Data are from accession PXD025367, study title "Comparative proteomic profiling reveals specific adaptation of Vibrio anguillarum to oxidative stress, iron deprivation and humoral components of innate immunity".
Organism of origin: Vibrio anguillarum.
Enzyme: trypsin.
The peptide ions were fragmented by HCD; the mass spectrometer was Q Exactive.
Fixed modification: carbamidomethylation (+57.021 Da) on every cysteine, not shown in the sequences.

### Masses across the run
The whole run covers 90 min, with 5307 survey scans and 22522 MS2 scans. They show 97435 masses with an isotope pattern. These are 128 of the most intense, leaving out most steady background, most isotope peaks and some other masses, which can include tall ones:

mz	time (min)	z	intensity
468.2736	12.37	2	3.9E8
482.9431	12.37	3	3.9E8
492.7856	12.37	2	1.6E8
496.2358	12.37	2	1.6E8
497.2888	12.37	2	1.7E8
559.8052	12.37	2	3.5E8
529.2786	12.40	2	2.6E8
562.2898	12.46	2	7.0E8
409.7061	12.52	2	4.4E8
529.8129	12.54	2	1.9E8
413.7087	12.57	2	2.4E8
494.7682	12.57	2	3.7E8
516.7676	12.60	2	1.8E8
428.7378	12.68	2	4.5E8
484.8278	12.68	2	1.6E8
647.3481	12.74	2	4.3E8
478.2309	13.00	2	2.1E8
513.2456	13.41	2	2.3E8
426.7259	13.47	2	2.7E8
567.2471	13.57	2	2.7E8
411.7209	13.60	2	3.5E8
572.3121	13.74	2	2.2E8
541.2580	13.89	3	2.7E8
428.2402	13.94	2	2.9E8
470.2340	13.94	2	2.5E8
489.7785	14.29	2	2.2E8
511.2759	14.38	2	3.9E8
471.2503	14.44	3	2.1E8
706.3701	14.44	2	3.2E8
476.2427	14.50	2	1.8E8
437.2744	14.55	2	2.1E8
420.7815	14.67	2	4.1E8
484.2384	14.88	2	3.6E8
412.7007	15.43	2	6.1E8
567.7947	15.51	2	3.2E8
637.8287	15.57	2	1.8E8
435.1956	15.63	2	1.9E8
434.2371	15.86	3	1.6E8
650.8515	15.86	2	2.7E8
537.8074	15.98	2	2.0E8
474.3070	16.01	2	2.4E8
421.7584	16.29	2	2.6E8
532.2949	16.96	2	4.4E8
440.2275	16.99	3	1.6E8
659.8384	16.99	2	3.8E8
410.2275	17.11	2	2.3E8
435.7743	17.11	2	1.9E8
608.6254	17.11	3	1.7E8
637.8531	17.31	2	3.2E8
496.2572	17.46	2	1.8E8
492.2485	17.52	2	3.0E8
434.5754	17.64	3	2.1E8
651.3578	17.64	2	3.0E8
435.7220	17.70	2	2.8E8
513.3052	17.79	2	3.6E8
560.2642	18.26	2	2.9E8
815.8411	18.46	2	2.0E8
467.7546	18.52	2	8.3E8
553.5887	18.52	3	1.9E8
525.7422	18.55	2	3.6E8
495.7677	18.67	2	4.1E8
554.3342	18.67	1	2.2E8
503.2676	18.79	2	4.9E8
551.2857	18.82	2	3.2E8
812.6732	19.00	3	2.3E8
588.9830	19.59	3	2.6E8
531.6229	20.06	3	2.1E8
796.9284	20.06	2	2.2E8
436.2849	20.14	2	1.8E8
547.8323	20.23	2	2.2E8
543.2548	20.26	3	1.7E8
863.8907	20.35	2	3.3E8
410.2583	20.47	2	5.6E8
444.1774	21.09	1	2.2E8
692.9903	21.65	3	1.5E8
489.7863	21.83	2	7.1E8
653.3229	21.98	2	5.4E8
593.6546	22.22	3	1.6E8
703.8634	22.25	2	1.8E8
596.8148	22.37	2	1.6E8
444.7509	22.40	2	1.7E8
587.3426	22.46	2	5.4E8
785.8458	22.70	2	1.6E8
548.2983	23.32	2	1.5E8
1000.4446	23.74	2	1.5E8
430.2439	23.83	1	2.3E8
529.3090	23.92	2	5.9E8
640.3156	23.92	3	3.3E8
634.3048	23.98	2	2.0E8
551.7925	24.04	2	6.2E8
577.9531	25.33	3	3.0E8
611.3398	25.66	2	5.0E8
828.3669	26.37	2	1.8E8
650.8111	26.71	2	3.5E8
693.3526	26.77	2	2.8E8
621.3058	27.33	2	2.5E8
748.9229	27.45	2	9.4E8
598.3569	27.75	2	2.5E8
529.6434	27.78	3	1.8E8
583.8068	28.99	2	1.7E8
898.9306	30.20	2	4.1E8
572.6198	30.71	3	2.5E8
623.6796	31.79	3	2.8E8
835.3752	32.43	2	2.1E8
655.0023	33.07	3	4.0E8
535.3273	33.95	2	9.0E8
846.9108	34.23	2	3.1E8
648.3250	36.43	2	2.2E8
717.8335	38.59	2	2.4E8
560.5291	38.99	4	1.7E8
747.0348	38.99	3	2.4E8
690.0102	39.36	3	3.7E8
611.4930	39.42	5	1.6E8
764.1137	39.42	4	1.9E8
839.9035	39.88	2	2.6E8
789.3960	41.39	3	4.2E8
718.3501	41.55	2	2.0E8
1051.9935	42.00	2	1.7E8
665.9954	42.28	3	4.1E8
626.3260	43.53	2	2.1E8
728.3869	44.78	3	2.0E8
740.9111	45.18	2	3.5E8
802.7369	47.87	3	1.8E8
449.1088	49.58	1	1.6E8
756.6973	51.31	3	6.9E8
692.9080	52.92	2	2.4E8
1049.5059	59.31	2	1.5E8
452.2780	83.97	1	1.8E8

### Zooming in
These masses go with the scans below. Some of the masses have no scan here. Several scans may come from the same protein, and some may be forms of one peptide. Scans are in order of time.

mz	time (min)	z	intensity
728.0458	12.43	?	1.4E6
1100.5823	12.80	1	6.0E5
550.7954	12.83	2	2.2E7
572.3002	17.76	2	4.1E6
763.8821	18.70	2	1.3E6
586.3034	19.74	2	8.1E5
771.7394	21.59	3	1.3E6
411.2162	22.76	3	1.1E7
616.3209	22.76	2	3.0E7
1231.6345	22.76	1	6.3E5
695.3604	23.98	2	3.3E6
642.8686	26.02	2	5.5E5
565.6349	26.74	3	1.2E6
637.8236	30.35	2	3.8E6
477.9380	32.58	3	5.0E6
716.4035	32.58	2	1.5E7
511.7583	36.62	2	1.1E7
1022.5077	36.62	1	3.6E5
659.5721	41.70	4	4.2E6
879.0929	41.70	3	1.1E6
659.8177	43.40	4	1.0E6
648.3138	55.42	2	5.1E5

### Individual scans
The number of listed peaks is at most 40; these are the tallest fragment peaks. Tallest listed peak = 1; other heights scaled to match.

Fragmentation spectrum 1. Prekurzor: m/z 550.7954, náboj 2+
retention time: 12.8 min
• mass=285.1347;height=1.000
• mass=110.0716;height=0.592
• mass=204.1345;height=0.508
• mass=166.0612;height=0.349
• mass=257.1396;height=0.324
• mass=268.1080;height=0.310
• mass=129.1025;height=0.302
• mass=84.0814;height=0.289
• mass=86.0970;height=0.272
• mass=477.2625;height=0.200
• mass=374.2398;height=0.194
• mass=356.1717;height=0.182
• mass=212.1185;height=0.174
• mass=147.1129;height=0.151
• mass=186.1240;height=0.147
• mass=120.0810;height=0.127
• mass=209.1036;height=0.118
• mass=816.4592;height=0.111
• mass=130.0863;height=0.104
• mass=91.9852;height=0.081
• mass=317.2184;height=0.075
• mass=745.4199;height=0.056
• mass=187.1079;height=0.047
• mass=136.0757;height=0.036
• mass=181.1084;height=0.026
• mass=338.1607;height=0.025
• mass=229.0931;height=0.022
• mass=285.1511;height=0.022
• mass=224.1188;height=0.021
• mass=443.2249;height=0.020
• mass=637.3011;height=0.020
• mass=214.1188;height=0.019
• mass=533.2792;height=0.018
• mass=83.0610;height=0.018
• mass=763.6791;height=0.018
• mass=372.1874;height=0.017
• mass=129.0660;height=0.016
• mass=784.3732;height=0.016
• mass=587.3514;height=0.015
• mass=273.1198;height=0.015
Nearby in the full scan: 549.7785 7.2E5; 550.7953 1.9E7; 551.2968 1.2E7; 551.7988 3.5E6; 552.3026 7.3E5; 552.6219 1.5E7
Top candidate: FHAGTNVGIGK, probability 0.99
Protein: Large ribosomal subunit protein bL27 (rpmA, A0A191W196)
Assignments:
84.0814  imm K-NH3
86.0970  imm L/I
110.0716  imm H
120.0810  imm F
129.0660  internal-AG
129.1025  y1-H2O
130.0863  y1-NH3
147.1129  y1
181.1084  internal-HA-CO
186.1240  y2-H2O
187.1079  y2-NH3
204.1345  y2
209.1036  internal-HA
214.1188  internal-NV
257.1396  a2
273.1198  internal-GTN
285.1347  b2
317.2184  y3
338.1607  b3-H2O
356.1717  b3
372.1874  internal-GTNV
374.2398  y4
477.2625  y10²⁺
587.3514  y6
745.4199  y8
784.3732  b8
816.4592  y9

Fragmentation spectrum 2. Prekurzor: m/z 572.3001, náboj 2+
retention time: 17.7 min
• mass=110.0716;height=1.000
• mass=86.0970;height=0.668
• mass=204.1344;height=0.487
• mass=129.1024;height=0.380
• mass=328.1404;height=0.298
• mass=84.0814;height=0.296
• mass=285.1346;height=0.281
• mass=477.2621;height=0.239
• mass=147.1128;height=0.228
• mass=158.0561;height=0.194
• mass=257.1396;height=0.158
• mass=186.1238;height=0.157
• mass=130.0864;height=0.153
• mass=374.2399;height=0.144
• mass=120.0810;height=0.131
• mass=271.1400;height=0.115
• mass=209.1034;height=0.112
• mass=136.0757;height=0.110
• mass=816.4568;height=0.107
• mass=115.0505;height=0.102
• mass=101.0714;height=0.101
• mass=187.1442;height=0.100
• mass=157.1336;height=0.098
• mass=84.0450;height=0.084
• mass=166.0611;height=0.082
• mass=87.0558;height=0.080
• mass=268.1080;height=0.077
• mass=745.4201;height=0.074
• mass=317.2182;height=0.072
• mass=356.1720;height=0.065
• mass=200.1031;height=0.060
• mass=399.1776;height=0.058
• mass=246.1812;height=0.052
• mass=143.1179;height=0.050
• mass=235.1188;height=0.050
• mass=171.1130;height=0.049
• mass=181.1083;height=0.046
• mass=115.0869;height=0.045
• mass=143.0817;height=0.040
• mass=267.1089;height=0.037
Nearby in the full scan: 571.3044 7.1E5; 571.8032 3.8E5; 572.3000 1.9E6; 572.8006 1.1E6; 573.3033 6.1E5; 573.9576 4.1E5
Against scan 1, this peptide measures about 43.01 Da heavier. Shared peaks include scan 1's y1, y2, y3, y4, y8, y9 and y10²⁺. Shifted by that mass: scan 1's b2 to 328.1404, b3 to 399.1776.
Top candidate: (carb)-FHAGTNVGIGK, probability 0.90
Protein: Large ribosomal subunit protein bL27 (rpmA, A0A191W196)
Assignments:
84.0814  imm K-NH3
86.0970  imm L/I
87.0558  imm N
110.0716  imm H
120.0810  imm F
129.1024  y1-H2O
130.0864  y1-NH3
143.1179  internal-GI-CO
147.1128  y1
171.1130  internal-GI
181.1083  internal-HA-CO
186.1238  y2-H2O
204.1344  y2
209.1034  internal-HA
271.1400  internal-NVG
317.2182  y3
328.1404  b2
374.2399  y4
399.1776  b3
477.2621  y10²⁺
745.4201  y8
816.4568  y9

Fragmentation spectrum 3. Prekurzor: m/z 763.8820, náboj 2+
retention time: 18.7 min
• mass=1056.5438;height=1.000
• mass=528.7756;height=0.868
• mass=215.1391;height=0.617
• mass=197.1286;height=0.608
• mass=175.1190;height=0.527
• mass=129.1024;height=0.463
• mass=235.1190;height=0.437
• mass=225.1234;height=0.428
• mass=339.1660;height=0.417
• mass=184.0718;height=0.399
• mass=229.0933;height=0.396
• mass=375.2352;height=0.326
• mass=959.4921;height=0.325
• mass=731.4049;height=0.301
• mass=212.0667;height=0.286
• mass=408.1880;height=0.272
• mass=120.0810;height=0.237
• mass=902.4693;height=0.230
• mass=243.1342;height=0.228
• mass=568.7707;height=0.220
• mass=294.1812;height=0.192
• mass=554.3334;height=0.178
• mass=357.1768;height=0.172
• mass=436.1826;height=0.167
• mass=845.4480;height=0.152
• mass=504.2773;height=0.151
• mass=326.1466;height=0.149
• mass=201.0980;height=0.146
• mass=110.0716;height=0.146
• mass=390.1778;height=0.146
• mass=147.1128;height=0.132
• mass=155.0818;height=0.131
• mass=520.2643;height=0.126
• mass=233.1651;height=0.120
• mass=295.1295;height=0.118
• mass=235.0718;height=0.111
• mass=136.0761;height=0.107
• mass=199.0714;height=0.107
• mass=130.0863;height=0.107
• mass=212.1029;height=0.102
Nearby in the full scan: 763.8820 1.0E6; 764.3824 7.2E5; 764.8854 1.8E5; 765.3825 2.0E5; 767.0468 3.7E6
Top candidate: ELNNPGGNGGLESLR, probability 0.99
Protein: Periplasmic nitrate reductase, electron transfer subunit (DYL72_18175, A0A191WA53)
Assignments:
155.0818  internal-PG
175.1190  y1
201.0980  internal-NN-CO
212.1029  internal-NP
215.1391  a2
225.1234  b2-H2O
229.0933  internal-NN
243.1342  b2
326.1466  internal-NNP
339.1660  b3-H2O
357.1768  b3
375.2352  y3
504.2773  y4
520.2643  y11-NH3²⁺
528.7756  y11²⁺
731.4049  y7
845.4480  y8
902.4693  y9
959.4921  y10
1056.5438  y11

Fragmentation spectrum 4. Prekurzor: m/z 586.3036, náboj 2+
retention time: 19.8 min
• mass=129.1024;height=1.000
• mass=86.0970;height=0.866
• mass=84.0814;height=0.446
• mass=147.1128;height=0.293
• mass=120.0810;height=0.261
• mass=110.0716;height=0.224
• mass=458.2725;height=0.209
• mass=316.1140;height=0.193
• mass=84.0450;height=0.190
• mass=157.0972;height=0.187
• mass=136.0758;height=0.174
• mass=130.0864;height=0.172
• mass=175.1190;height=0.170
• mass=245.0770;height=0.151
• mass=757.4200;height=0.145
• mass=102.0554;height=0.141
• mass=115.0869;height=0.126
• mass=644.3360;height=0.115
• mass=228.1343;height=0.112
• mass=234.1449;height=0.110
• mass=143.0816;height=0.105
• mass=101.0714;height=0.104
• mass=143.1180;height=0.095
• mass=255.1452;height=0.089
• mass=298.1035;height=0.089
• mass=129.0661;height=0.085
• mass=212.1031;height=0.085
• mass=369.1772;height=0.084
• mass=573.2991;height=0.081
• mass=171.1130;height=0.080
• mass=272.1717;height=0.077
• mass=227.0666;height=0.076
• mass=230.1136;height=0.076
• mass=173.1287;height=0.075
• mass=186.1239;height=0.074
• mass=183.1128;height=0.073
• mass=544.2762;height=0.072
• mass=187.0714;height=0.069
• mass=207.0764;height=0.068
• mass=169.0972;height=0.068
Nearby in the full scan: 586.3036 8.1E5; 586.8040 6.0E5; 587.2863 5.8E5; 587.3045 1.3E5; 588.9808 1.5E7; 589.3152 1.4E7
Top candidate: EDAVLADVSPR, probability 0.99
Protein: Periplasmic nitrate reductase, electron transfer subunit (DYL72_18175, A0A191WA53)
Assignments:
84.0450  imm E-H2O
86.0970  imm L/I
102.0554  a1
175.1190  y1
227.0666  b2-H2O
245.0770  b2
255.1452  y2-NH3
272.1717  y2
298.1035  b3-H2O
316.1140  b3
458.2725  y4
573.2991  y5
644.3360  y6
757.4200  y7

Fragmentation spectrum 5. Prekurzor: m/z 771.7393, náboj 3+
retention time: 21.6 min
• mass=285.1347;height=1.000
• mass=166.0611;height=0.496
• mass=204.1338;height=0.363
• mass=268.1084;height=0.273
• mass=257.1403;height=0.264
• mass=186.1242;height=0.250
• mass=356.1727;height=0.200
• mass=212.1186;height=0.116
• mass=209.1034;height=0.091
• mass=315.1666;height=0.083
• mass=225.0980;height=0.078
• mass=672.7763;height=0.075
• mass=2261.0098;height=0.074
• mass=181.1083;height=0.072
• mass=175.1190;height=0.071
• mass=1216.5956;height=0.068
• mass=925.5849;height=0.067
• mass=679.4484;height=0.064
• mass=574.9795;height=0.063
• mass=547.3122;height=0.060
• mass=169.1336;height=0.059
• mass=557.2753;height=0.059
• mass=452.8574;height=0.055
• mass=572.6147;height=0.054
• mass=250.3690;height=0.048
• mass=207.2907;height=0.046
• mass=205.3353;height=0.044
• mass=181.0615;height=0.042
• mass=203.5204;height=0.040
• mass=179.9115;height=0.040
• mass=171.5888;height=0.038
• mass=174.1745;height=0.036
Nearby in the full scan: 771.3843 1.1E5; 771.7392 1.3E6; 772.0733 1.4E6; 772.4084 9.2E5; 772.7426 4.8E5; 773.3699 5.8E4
Relative to scan 1, this peptide measures about 1212.62 Da heavier. The peaks in common include that scan's b2, b3 and y2.
Top candidate: FHAGTNVGIGKDHTLFALTEGK, probability 0.60
Protein: Large ribosomal subunit protein bL27 (rpmA, A0A191W196), if the peptide is right
Assignments:
186.1242  y2-H2O
204.1338  y2
209.1034  y4-NH3²⁺
257.1403  a2
285.1347  b2
315.1666  y3-H2O
356.1727  b3
547.3122  y5

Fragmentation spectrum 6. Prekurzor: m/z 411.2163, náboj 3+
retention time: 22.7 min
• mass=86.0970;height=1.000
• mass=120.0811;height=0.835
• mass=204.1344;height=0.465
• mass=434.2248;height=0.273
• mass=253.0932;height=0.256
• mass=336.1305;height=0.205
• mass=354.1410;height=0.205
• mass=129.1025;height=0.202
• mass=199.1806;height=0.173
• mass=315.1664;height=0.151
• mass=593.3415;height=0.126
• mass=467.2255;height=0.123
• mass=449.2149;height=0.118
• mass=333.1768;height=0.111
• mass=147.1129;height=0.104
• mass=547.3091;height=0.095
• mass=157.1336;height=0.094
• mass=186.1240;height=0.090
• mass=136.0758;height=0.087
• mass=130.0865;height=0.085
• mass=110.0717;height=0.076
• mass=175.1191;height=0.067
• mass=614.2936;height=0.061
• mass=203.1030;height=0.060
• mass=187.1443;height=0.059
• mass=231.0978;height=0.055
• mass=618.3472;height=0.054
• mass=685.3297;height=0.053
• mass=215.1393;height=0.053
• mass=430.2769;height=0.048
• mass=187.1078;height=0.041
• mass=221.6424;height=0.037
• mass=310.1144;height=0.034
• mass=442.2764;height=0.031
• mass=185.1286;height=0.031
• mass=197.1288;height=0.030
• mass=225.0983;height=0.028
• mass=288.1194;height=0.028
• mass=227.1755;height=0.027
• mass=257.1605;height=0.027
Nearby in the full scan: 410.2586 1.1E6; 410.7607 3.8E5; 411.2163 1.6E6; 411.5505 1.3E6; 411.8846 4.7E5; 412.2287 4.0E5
Top candidate: DHTLFALTEGK, probability 0.99
Protein: Large ribosomal subunit protein bL27 (rpmA, A0A191W196)
Assignments:
86.0970  imm L/I
110.0717  imm H
120.0811  imm F
129.1025  y1-H2O
130.0865  y1-NH3
147.1129  y1
157.1336  internal-AL-CO
185.1286  internal-AL
186.1240  y2-H2O
187.1078  y2-NH3
187.1443  internal-TL-CO
197.1288  internal-TL-H2O
203.1030  internal-TE-CO
204.1344  y2
215.1393  internal-TL
225.0983  a2
231.0978  internal-TE
253.0932  b2
288.1194  internal-TEG
315.1664  y3-H2O
333.1768  y3
336.1305  b3-H2O
354.1410  b3
434.2248  y4
449.2149  b4-H2O
467.2255  b4
547.3091  y5
614.2936  b5
618.3472  y6
685.3297  b6

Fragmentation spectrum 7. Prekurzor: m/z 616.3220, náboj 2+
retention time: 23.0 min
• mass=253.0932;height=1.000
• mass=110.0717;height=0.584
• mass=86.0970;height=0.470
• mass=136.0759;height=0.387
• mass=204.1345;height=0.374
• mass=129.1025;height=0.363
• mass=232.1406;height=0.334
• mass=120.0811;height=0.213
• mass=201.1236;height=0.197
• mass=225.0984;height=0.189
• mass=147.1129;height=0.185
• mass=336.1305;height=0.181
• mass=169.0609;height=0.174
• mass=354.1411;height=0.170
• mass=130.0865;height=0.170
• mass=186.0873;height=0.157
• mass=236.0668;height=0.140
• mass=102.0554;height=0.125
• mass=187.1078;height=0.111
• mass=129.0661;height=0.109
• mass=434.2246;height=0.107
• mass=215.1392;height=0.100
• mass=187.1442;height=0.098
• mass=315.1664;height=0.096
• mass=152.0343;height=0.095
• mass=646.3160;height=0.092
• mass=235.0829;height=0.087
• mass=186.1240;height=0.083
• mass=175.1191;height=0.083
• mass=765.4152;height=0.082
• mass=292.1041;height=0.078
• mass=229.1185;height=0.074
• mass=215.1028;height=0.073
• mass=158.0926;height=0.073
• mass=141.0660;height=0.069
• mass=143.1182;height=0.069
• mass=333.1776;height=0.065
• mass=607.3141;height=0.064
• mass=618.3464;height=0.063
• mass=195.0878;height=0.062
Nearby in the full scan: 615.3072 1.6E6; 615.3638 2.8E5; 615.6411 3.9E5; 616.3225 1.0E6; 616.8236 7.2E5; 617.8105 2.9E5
Same neutral mass as scan 6, at another charge and at about the same time. The peaks in common include scan 6's b2, b3, y1, y2, y3, y4 and y6.
Top candidate: DHTLFALTEGK, probability 0.99
Protein: Large ribosomal subunit protein bL27 (rpmA, A0A191W196)
Assignments:
86.0970  imm L/I
102.0554  imm E
110.0717  imm H
120.0811  imm F
129.1025  y1-H2O
130.0865  y1-NH3
147.1129  y1
186.1240  y2-H2O
187.1078  y2-NH3
187.1442  internal-TL-CO
204.1345  y2
215.1392  internal-TL
225.0984  a2
235.0829  b2-H2O
253.0932  b2
315.1664  y3-H2O
333.1776  y3
336.1305  b3-H2O
354.1411  b3
434.2246  y4
607.3141  prec-H2O²⁺
618.3464  y6
765.4152  y7

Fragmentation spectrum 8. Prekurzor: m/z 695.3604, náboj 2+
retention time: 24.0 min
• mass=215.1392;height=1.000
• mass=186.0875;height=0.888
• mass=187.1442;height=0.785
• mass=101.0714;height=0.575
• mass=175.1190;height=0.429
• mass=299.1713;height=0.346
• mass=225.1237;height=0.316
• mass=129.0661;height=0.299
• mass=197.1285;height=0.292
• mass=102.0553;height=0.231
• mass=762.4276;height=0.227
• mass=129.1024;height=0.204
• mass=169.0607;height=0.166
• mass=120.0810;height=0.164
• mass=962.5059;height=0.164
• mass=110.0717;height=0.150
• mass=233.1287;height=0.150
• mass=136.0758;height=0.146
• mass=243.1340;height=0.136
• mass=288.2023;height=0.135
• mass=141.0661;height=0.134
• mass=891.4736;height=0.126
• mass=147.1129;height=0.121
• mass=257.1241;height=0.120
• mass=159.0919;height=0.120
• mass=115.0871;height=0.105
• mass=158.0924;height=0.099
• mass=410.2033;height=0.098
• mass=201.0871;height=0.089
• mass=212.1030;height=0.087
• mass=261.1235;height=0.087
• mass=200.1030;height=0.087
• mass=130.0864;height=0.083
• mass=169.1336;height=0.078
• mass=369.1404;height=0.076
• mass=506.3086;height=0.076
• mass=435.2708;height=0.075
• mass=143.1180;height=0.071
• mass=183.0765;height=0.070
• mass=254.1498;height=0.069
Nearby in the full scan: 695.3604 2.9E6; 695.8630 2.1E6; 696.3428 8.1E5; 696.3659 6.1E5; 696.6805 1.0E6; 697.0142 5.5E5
Top candidate: ELGQAEGAQAFLR, probability 0.99
Protein: NAD(P)H-dependent oxidoreductase (PL14_02245, A0ABD4QRJ6)
Assignments:
101.0714  imm Q
102.0553  a1
120.0810  imm F
158.0924  y1-NH3
175.1190  y1
215.1392  a2
225.1237  b2-H2O
243.1340  b2
257.1241  internal-GQA
288.2023  y2
299.1713  internal-LGQ
410.2033  b4-H2O
435.2708  y3
506.3086  y4
762.4276  y7
891.4736  y8
962.5059  y9

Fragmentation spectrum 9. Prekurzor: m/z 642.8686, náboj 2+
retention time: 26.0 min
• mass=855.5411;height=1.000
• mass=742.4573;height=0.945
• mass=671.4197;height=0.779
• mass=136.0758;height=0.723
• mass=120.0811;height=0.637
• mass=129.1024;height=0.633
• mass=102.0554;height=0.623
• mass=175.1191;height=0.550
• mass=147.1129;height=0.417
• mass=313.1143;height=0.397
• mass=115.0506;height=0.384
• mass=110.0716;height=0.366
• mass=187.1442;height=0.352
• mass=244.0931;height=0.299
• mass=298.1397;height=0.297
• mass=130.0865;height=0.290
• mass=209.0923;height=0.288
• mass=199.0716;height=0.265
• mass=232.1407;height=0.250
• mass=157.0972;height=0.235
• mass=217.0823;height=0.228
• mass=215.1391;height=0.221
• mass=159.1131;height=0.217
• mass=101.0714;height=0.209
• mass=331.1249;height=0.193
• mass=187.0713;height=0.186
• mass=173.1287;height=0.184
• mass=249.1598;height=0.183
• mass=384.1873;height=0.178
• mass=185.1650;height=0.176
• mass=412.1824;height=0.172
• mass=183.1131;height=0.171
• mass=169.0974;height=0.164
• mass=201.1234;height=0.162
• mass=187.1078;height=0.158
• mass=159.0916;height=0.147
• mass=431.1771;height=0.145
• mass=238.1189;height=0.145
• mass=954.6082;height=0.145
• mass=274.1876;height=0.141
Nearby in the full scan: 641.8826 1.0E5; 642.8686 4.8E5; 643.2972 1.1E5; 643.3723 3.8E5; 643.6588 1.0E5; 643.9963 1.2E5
Top candidate: GGESVLAGNIIVR, probability 0.99
Protein: Large ribosomal subunit protein bL27 (rpmA, A0A191W196)
Assignments:
102.0554  imm E
115.0506  b2
175.1191  y1
244.0931  b3
274.1876  y2
313.1143  b4-H2O
331.1249  b4
412.1824  b5-H2O
671.4197  y6
742.4573  y7
855.5411  y8
954.6082  y9

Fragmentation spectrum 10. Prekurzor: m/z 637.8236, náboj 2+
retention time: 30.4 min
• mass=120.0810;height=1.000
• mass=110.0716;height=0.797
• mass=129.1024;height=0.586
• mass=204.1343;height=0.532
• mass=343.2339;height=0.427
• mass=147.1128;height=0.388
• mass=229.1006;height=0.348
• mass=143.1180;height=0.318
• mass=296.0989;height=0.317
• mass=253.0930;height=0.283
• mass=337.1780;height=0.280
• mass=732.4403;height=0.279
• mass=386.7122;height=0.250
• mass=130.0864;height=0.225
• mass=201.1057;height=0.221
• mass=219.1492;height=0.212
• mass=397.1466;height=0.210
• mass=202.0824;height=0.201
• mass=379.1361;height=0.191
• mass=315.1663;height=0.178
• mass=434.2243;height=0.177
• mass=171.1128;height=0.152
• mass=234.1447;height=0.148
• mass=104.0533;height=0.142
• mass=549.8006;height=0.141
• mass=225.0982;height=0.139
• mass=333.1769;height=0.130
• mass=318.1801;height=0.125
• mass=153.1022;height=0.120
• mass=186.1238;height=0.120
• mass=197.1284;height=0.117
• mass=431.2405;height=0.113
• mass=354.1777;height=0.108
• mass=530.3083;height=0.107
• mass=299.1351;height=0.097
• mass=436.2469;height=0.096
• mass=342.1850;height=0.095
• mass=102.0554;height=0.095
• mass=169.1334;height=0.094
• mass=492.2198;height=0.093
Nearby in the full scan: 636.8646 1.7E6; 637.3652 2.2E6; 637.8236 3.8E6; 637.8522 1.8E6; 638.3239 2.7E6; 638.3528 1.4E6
Relative to scan 7, the neutral mass is about 43.00 Da heavier. Shared peaks include that scan's y1, y2, y3 and y4. Moved by the same mass: scan 7's b2 to 296.0989, b3 to 397.1466.
Top candidate: (carb)-DHTLFALTEGK, probability 0.80
Protein: Large ribosomal subunit protein bL27 (rpmA, A0A191W196), if the peptide is right
Assignments:
102.0554  imm E
110.0716  imm H
120.0810  imm F
129.1024  y1-H2O
130.0864  y1-NH3
147.1128  y1
186.1238  y2-H2O
204.1343  y2
296.0989  b2
315.1663  y3-H2O
333.1769  y3
379.1361  b3-H2O
397.1466  b3
431.2405  y8-NH3²⁺
434.2243  y4
492.2198  b4-H2O
549.8006  y10-H2O²⁺

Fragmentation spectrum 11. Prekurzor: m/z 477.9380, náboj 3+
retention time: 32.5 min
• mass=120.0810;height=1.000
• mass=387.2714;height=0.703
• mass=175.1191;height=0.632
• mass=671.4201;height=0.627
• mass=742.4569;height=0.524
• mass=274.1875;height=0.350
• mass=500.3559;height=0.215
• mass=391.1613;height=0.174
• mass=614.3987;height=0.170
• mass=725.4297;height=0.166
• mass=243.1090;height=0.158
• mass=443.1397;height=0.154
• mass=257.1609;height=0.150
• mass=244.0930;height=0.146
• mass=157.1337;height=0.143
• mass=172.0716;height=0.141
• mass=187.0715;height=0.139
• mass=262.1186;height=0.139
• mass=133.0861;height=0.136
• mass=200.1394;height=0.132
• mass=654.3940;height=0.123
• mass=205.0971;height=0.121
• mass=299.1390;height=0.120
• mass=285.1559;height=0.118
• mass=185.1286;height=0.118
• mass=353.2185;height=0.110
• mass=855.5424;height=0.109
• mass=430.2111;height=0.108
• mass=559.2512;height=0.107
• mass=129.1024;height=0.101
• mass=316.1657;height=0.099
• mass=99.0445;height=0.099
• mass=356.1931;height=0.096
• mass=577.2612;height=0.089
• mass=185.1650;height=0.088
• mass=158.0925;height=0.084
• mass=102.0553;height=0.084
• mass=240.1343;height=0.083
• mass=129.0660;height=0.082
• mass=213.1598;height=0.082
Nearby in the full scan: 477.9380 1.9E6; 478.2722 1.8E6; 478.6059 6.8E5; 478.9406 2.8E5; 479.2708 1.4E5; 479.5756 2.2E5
Against scan 9, the neutral mass is about 147.07 Da heavier. Shared peaks include scan 9's y1, y2, y6, y7 and y8. Shifted by that mass: that scan's b2 to 262.1186 (b3 here), b3 to 391.1613 (b4 here).
Top candidate: FGGESVLAGNIIVR, probability 0.99
Protein: Large ribosomal subunit protein bL27 (rpmA, A0A191W196)
Assignments:
102.0553  imm E
120.0810  imm F
129.0660  internal-AG
157.1337  internal-LA-CO
158.0925  y1-NH3
172.0716  internal-GN
175.1191  y1
185.1286  internal-LA
185.1650  internal-VL-CO
187.0715  internal-GE
205.0971  b2
213.1598  internal-VL
243.1090  internal-AGN
244.0930  internal-GGE
257.1609  y2-NH3
262.1186  b3
274.1875  y2
285.1559  internal-GNI
356.1931  internal-LAGN
387.2714  y3
391.1613  b4
500.3559  y4
559.2512  b6-H2O
577.2612  b6
614.3987  y5
654.3940  y6-NH3
671.4201  y6
725.4297  y7-NH3
742.4569  y7
855.5424  y8

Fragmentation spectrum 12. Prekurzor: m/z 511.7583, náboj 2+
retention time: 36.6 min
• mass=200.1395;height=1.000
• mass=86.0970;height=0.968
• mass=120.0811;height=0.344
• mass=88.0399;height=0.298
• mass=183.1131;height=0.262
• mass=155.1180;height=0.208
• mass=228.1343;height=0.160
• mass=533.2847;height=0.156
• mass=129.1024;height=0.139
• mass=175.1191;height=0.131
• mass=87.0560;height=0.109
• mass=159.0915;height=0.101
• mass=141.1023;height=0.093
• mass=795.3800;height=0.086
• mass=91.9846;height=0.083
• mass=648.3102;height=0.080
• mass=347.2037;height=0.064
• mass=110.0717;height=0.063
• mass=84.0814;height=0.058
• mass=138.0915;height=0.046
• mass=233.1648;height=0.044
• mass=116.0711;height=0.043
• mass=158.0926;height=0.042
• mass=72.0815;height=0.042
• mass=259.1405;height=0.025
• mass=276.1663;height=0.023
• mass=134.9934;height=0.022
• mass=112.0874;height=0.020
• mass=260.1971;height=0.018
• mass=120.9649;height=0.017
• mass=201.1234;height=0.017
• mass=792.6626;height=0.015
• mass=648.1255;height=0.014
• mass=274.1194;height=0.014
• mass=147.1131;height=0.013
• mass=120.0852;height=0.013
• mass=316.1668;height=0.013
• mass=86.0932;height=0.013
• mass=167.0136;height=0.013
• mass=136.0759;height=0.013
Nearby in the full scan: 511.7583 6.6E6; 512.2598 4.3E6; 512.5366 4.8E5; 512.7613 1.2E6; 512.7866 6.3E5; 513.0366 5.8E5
Top candidate: NLFDWATR, probability 0.99
Protein: NAD(P)H-dependent oxidoreductase (PL14_02245, A0ABD4QRJ6)
Assignments:
86.0970  imm L/I
87.0560  a1
88.0399  imm D
112.0874  imm R-NH3
120.0811  imm F
158.0926  y1-NH3
159.0915  imm W
175.1191  y1
200.1395  a2
228.1343  b2
259.1405  y2-NH3
276.1663  y2
347.2037  y3
533.2847  y4
648.3102  y5
795.3800  y6

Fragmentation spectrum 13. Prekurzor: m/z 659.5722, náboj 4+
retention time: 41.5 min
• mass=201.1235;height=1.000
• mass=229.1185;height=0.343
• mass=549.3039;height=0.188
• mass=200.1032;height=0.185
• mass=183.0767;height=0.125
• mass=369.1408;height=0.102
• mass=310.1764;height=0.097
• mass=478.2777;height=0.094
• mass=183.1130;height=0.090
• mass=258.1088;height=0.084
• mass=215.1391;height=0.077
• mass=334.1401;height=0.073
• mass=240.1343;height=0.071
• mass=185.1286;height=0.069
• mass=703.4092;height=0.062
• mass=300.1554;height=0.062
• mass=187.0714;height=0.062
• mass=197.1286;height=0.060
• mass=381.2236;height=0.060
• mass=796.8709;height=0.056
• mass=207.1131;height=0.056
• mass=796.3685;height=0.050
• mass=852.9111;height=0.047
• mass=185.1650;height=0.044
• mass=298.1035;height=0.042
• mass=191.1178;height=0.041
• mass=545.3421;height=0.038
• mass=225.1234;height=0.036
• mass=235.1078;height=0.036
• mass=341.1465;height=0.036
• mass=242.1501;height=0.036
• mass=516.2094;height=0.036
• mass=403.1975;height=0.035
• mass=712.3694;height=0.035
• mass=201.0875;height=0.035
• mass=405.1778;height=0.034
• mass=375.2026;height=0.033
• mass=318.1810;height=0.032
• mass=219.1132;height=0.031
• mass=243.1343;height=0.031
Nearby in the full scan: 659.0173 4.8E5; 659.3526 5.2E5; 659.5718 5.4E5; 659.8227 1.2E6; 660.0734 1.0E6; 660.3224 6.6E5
Top candidate: DLAQADAFVISFAEHNGHYPAAYK, probability 0.90
Protein: NAD(P)H-dependent oxidoreductase (PL14_02245, A0ABD4QRJ6)
Assignments:
183.0767  internal-AE-H2O
185.1286  internal-LA
187.0714  internal-AD
191.1178  internal-AF-CO
200.1032  internal-AQ
201.0875  internal-AE
201.1235  a2
207.1131  internal-SF-CO
219.1132  internal-AF
229.1185  b2
235.1078  internal-SF
240.1343  internal-PAA
258.1088  internal-ADA
300.1554  b3
310.1764  y2
318.1810  internal-AFV
334.1401  internal-DAF
403.1975  internal-YPAA
405.1778  internal-ADAF
549.3039  y5
712.3694  y6
796.3685  y14²⁺
796.8709  y14²⁺+i
852.9111  y15²⁺

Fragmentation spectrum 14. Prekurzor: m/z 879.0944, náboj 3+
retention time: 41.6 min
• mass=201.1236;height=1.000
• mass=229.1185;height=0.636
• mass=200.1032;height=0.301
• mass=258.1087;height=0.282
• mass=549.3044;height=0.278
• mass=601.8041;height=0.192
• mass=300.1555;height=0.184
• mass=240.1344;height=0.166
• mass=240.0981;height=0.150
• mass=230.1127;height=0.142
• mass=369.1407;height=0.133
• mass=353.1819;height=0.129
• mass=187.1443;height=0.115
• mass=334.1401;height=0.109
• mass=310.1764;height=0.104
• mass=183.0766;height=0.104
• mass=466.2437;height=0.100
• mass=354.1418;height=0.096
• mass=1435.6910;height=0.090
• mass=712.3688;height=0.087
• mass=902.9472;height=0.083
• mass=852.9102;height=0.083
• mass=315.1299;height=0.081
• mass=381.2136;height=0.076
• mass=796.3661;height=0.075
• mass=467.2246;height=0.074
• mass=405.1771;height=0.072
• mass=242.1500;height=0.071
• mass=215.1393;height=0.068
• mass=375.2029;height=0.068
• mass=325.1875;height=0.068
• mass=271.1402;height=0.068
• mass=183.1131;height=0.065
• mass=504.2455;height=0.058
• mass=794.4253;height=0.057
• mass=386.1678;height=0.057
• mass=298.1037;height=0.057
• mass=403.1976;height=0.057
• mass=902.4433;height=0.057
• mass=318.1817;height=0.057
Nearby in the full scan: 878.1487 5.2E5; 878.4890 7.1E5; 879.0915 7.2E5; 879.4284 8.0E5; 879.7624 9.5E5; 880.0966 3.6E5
The same neutral mass as scan 13, in a different charge state and at about the same time. The peaks in common include scan 13's b2, b3, y2, y5, y6, y14²⁺ and y15²⁺.
Top candidate: DLAQADAFVISFAEHNGHYPAAYK, probability 0.90
Protein: NAD(P)H-dependent oxidoreductase (PL14_02245, A0ABD4QRJ6)
Assignments:
200.1032  internal-AQ
201.1236  a2
229.1185  b2
240.1344  internal-PAA
258.1087  internal-ADA
271.1402  internal-AQA
300.1555  b3
310.1764  y2
315.1299  internal-QAD
318.1817  internal-AFV
334.1401  internal-DAF
381.2136  y3
386.1678  internal-AQAD
403.1976  internal-YPAA
405.1771  internal-ADAF
549.3044  y5
712.3688  y6
796.3661  y14²⁺
852.9102  y15²⁺
902.4433  y16²⁺
902.9472  y16²⁺+i

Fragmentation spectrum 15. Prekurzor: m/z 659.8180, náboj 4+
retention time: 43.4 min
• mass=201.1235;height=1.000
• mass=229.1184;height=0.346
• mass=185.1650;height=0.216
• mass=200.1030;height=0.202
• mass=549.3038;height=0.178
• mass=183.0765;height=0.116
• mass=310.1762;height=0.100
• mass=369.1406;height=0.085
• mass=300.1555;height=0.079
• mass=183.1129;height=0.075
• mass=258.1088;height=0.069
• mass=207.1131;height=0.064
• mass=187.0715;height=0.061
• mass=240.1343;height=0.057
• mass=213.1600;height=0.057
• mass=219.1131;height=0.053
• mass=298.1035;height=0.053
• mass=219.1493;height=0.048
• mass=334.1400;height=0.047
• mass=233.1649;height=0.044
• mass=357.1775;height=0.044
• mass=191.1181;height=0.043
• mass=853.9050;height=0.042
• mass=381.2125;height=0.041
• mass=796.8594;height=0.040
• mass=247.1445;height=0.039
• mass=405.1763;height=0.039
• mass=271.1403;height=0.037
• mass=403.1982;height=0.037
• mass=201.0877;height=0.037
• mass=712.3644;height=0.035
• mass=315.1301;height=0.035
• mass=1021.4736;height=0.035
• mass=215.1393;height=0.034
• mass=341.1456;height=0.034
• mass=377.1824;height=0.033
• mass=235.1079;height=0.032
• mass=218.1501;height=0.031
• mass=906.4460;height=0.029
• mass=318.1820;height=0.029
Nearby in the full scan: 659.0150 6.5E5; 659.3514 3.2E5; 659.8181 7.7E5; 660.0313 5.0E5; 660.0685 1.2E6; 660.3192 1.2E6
Against scan 14, this peptide measures about 0.98 Da heavier. Shared peaks include that scan's b2, b3, y2, y3, y5 and y6. Shifted by that mass, divided by the ion's charge: that scan's y14²⁺ to 796.8594.
Top candidate: DLAQADAFVISFAEHN(deam)GHYPAAYK, probability 0.90
Protein: NAD(P)H-dependent oxidoreductase (PL14_02245, A0ABD4QRJ6)
Assignments:
183.0765  internal-AE-H2O
185.1650  internal-VI-CO
187.0715  internal-AD
191.1181  internal-AF-CO
200.1030  internal-AQ
201.0877  internal-AE
201.1235  a2
207.1131  internal-SF-CO
213.1600  internal-VI
219.1131  internal-AF
219.1493  internal-FV-CO
229.1184  b2
235.1079  internal-SF
240.1343  internal-PAA
247.1445  internal-FV
258.1088  internal-ADA
271.1403  internal-AQA
300.1555  b3
310.1762  y2
315.1301  internal-QAD
318.1820  internal-AFV
334.1400  internal-DAF
381.2125  y3
403.1982  internal-YPAA
405.1763  internal-ADAF
549.3038  y5
712.3644  y6
796.8594  y14²⁺
906.4460  y8
1021.4736  y9

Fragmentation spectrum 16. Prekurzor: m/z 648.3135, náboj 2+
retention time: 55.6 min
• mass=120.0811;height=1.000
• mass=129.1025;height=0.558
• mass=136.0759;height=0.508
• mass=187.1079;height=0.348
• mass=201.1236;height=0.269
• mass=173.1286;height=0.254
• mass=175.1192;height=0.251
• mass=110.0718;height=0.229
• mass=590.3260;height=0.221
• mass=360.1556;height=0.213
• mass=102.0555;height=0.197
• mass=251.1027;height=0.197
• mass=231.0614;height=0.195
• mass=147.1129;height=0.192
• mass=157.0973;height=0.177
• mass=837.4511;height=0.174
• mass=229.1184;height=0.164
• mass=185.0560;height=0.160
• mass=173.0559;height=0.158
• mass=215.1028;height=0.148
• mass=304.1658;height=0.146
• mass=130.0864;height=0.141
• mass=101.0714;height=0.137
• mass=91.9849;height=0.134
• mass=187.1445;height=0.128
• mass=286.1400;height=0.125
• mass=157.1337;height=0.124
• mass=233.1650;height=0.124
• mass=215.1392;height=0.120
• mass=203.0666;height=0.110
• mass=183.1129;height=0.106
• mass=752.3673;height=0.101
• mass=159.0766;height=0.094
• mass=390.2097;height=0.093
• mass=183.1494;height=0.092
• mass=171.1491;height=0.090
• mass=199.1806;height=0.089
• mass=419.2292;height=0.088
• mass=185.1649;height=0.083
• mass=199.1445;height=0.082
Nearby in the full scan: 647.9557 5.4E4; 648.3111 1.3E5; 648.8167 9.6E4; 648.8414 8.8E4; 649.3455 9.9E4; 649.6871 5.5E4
Top candidate: DDLDPFDIAFK, probability 0.90
Protein: ParB/RepB/Spo0J family partition protein (JM39, Q83XH6)
Assignments:
120.0811  imm F
129.1025  y1-H2O
130.0864  y1-NH3
147.1129  y1
203.0666  a2
231.0614  b2
360.1556  internal-DPF
419.2292  y7²⁺
837.4511  y7

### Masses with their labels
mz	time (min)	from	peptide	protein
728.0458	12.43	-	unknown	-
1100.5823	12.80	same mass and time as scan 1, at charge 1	FHAGTNVGIGK	rpmA
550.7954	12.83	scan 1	FHAGTNVGIGK	rpmA
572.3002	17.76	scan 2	(carb)-FHAGTNVGIGK	rpmA
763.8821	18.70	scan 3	ELNNPGGNGGLESLR	Periplasmic nitrate reductase, electron transfer subunit (A0A191WA53)
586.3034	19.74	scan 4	EDAVLADVSPR	Periplasmic nitrate reductase, electron transfer subunit (A0A191WA53)
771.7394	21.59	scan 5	FHAGTNVGIGKDHTLFALTEGK (uncertain)	rpmA, if the peptide is right
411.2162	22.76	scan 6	DHTLFALTEGK	rpmA
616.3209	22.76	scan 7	DHTLFALTEGK	rpmA
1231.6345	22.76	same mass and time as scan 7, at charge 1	DHTLFALTEGK	rpmA
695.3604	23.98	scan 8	ELGQAEGAQAFLR	NAD(P)H-dependent oxidoreductase (A0ABD4QRJ6)
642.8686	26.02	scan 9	GGESVLAGNIIVR	rpmA
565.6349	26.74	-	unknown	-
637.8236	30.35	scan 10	(carb)-DHTLFALTEGK (uncertain)	rpmA, if the peptide is right
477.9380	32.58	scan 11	FGGESVLAGNIIVR	rpmA
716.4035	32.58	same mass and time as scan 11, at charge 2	FGGESVLAGNIIVR	rpmA
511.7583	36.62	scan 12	NLFDWATR	NAD(P)H-dependent oxidoreductase (A0ABD4QRJ6)
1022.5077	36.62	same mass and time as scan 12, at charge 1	NLFDWATR	NAD(P)H-dependent oxidoreductase (A0ABD4QRJ6)
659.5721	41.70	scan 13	DLAQADAFVISFAEHNGHYPAAYK	NAD(P)H-dependent oxidoreductase (A0ABD4QRJ6)
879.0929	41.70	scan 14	DLAQADAFVISFAEHNGHYPAAYK	NAD(P)H-dependent oxidoreductase (A0ABD4QRJ6)
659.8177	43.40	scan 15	DLAQADAFVISFAEHN(deam)GHYPAAYK	NAD(P)H-dependent oxidoreductase (A0ABD4QRJ6)
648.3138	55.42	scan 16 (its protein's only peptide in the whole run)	DDLDPFDIAFK	JM39 (rests on one peptide)

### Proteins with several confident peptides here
- Scans 1, 2, 6, 7, 9 and 11: 4 peptides of Large ribosomal subunit protein bL27 (rpmA, A0A191W196). These scans cover residues 26-39 and 45-66 of its 85 residues. Scans 5 and 10 may belong here too.
- Scans 3 and 4: 2 peptides of Periplasmic nitrate reductase, electron transfer subunit (DYL72_18175, A0A191WA53). These scans cover residues 22-36 and 112-122 of its 151 residues.
- Scans 8, 12, 13, 14 and 15: 3 peptides of NAD(P)H-dependent oxidoreductase (PL14_02245, A0ABD4QRJ6). These scans cover residues 52-96 of its 174 residues.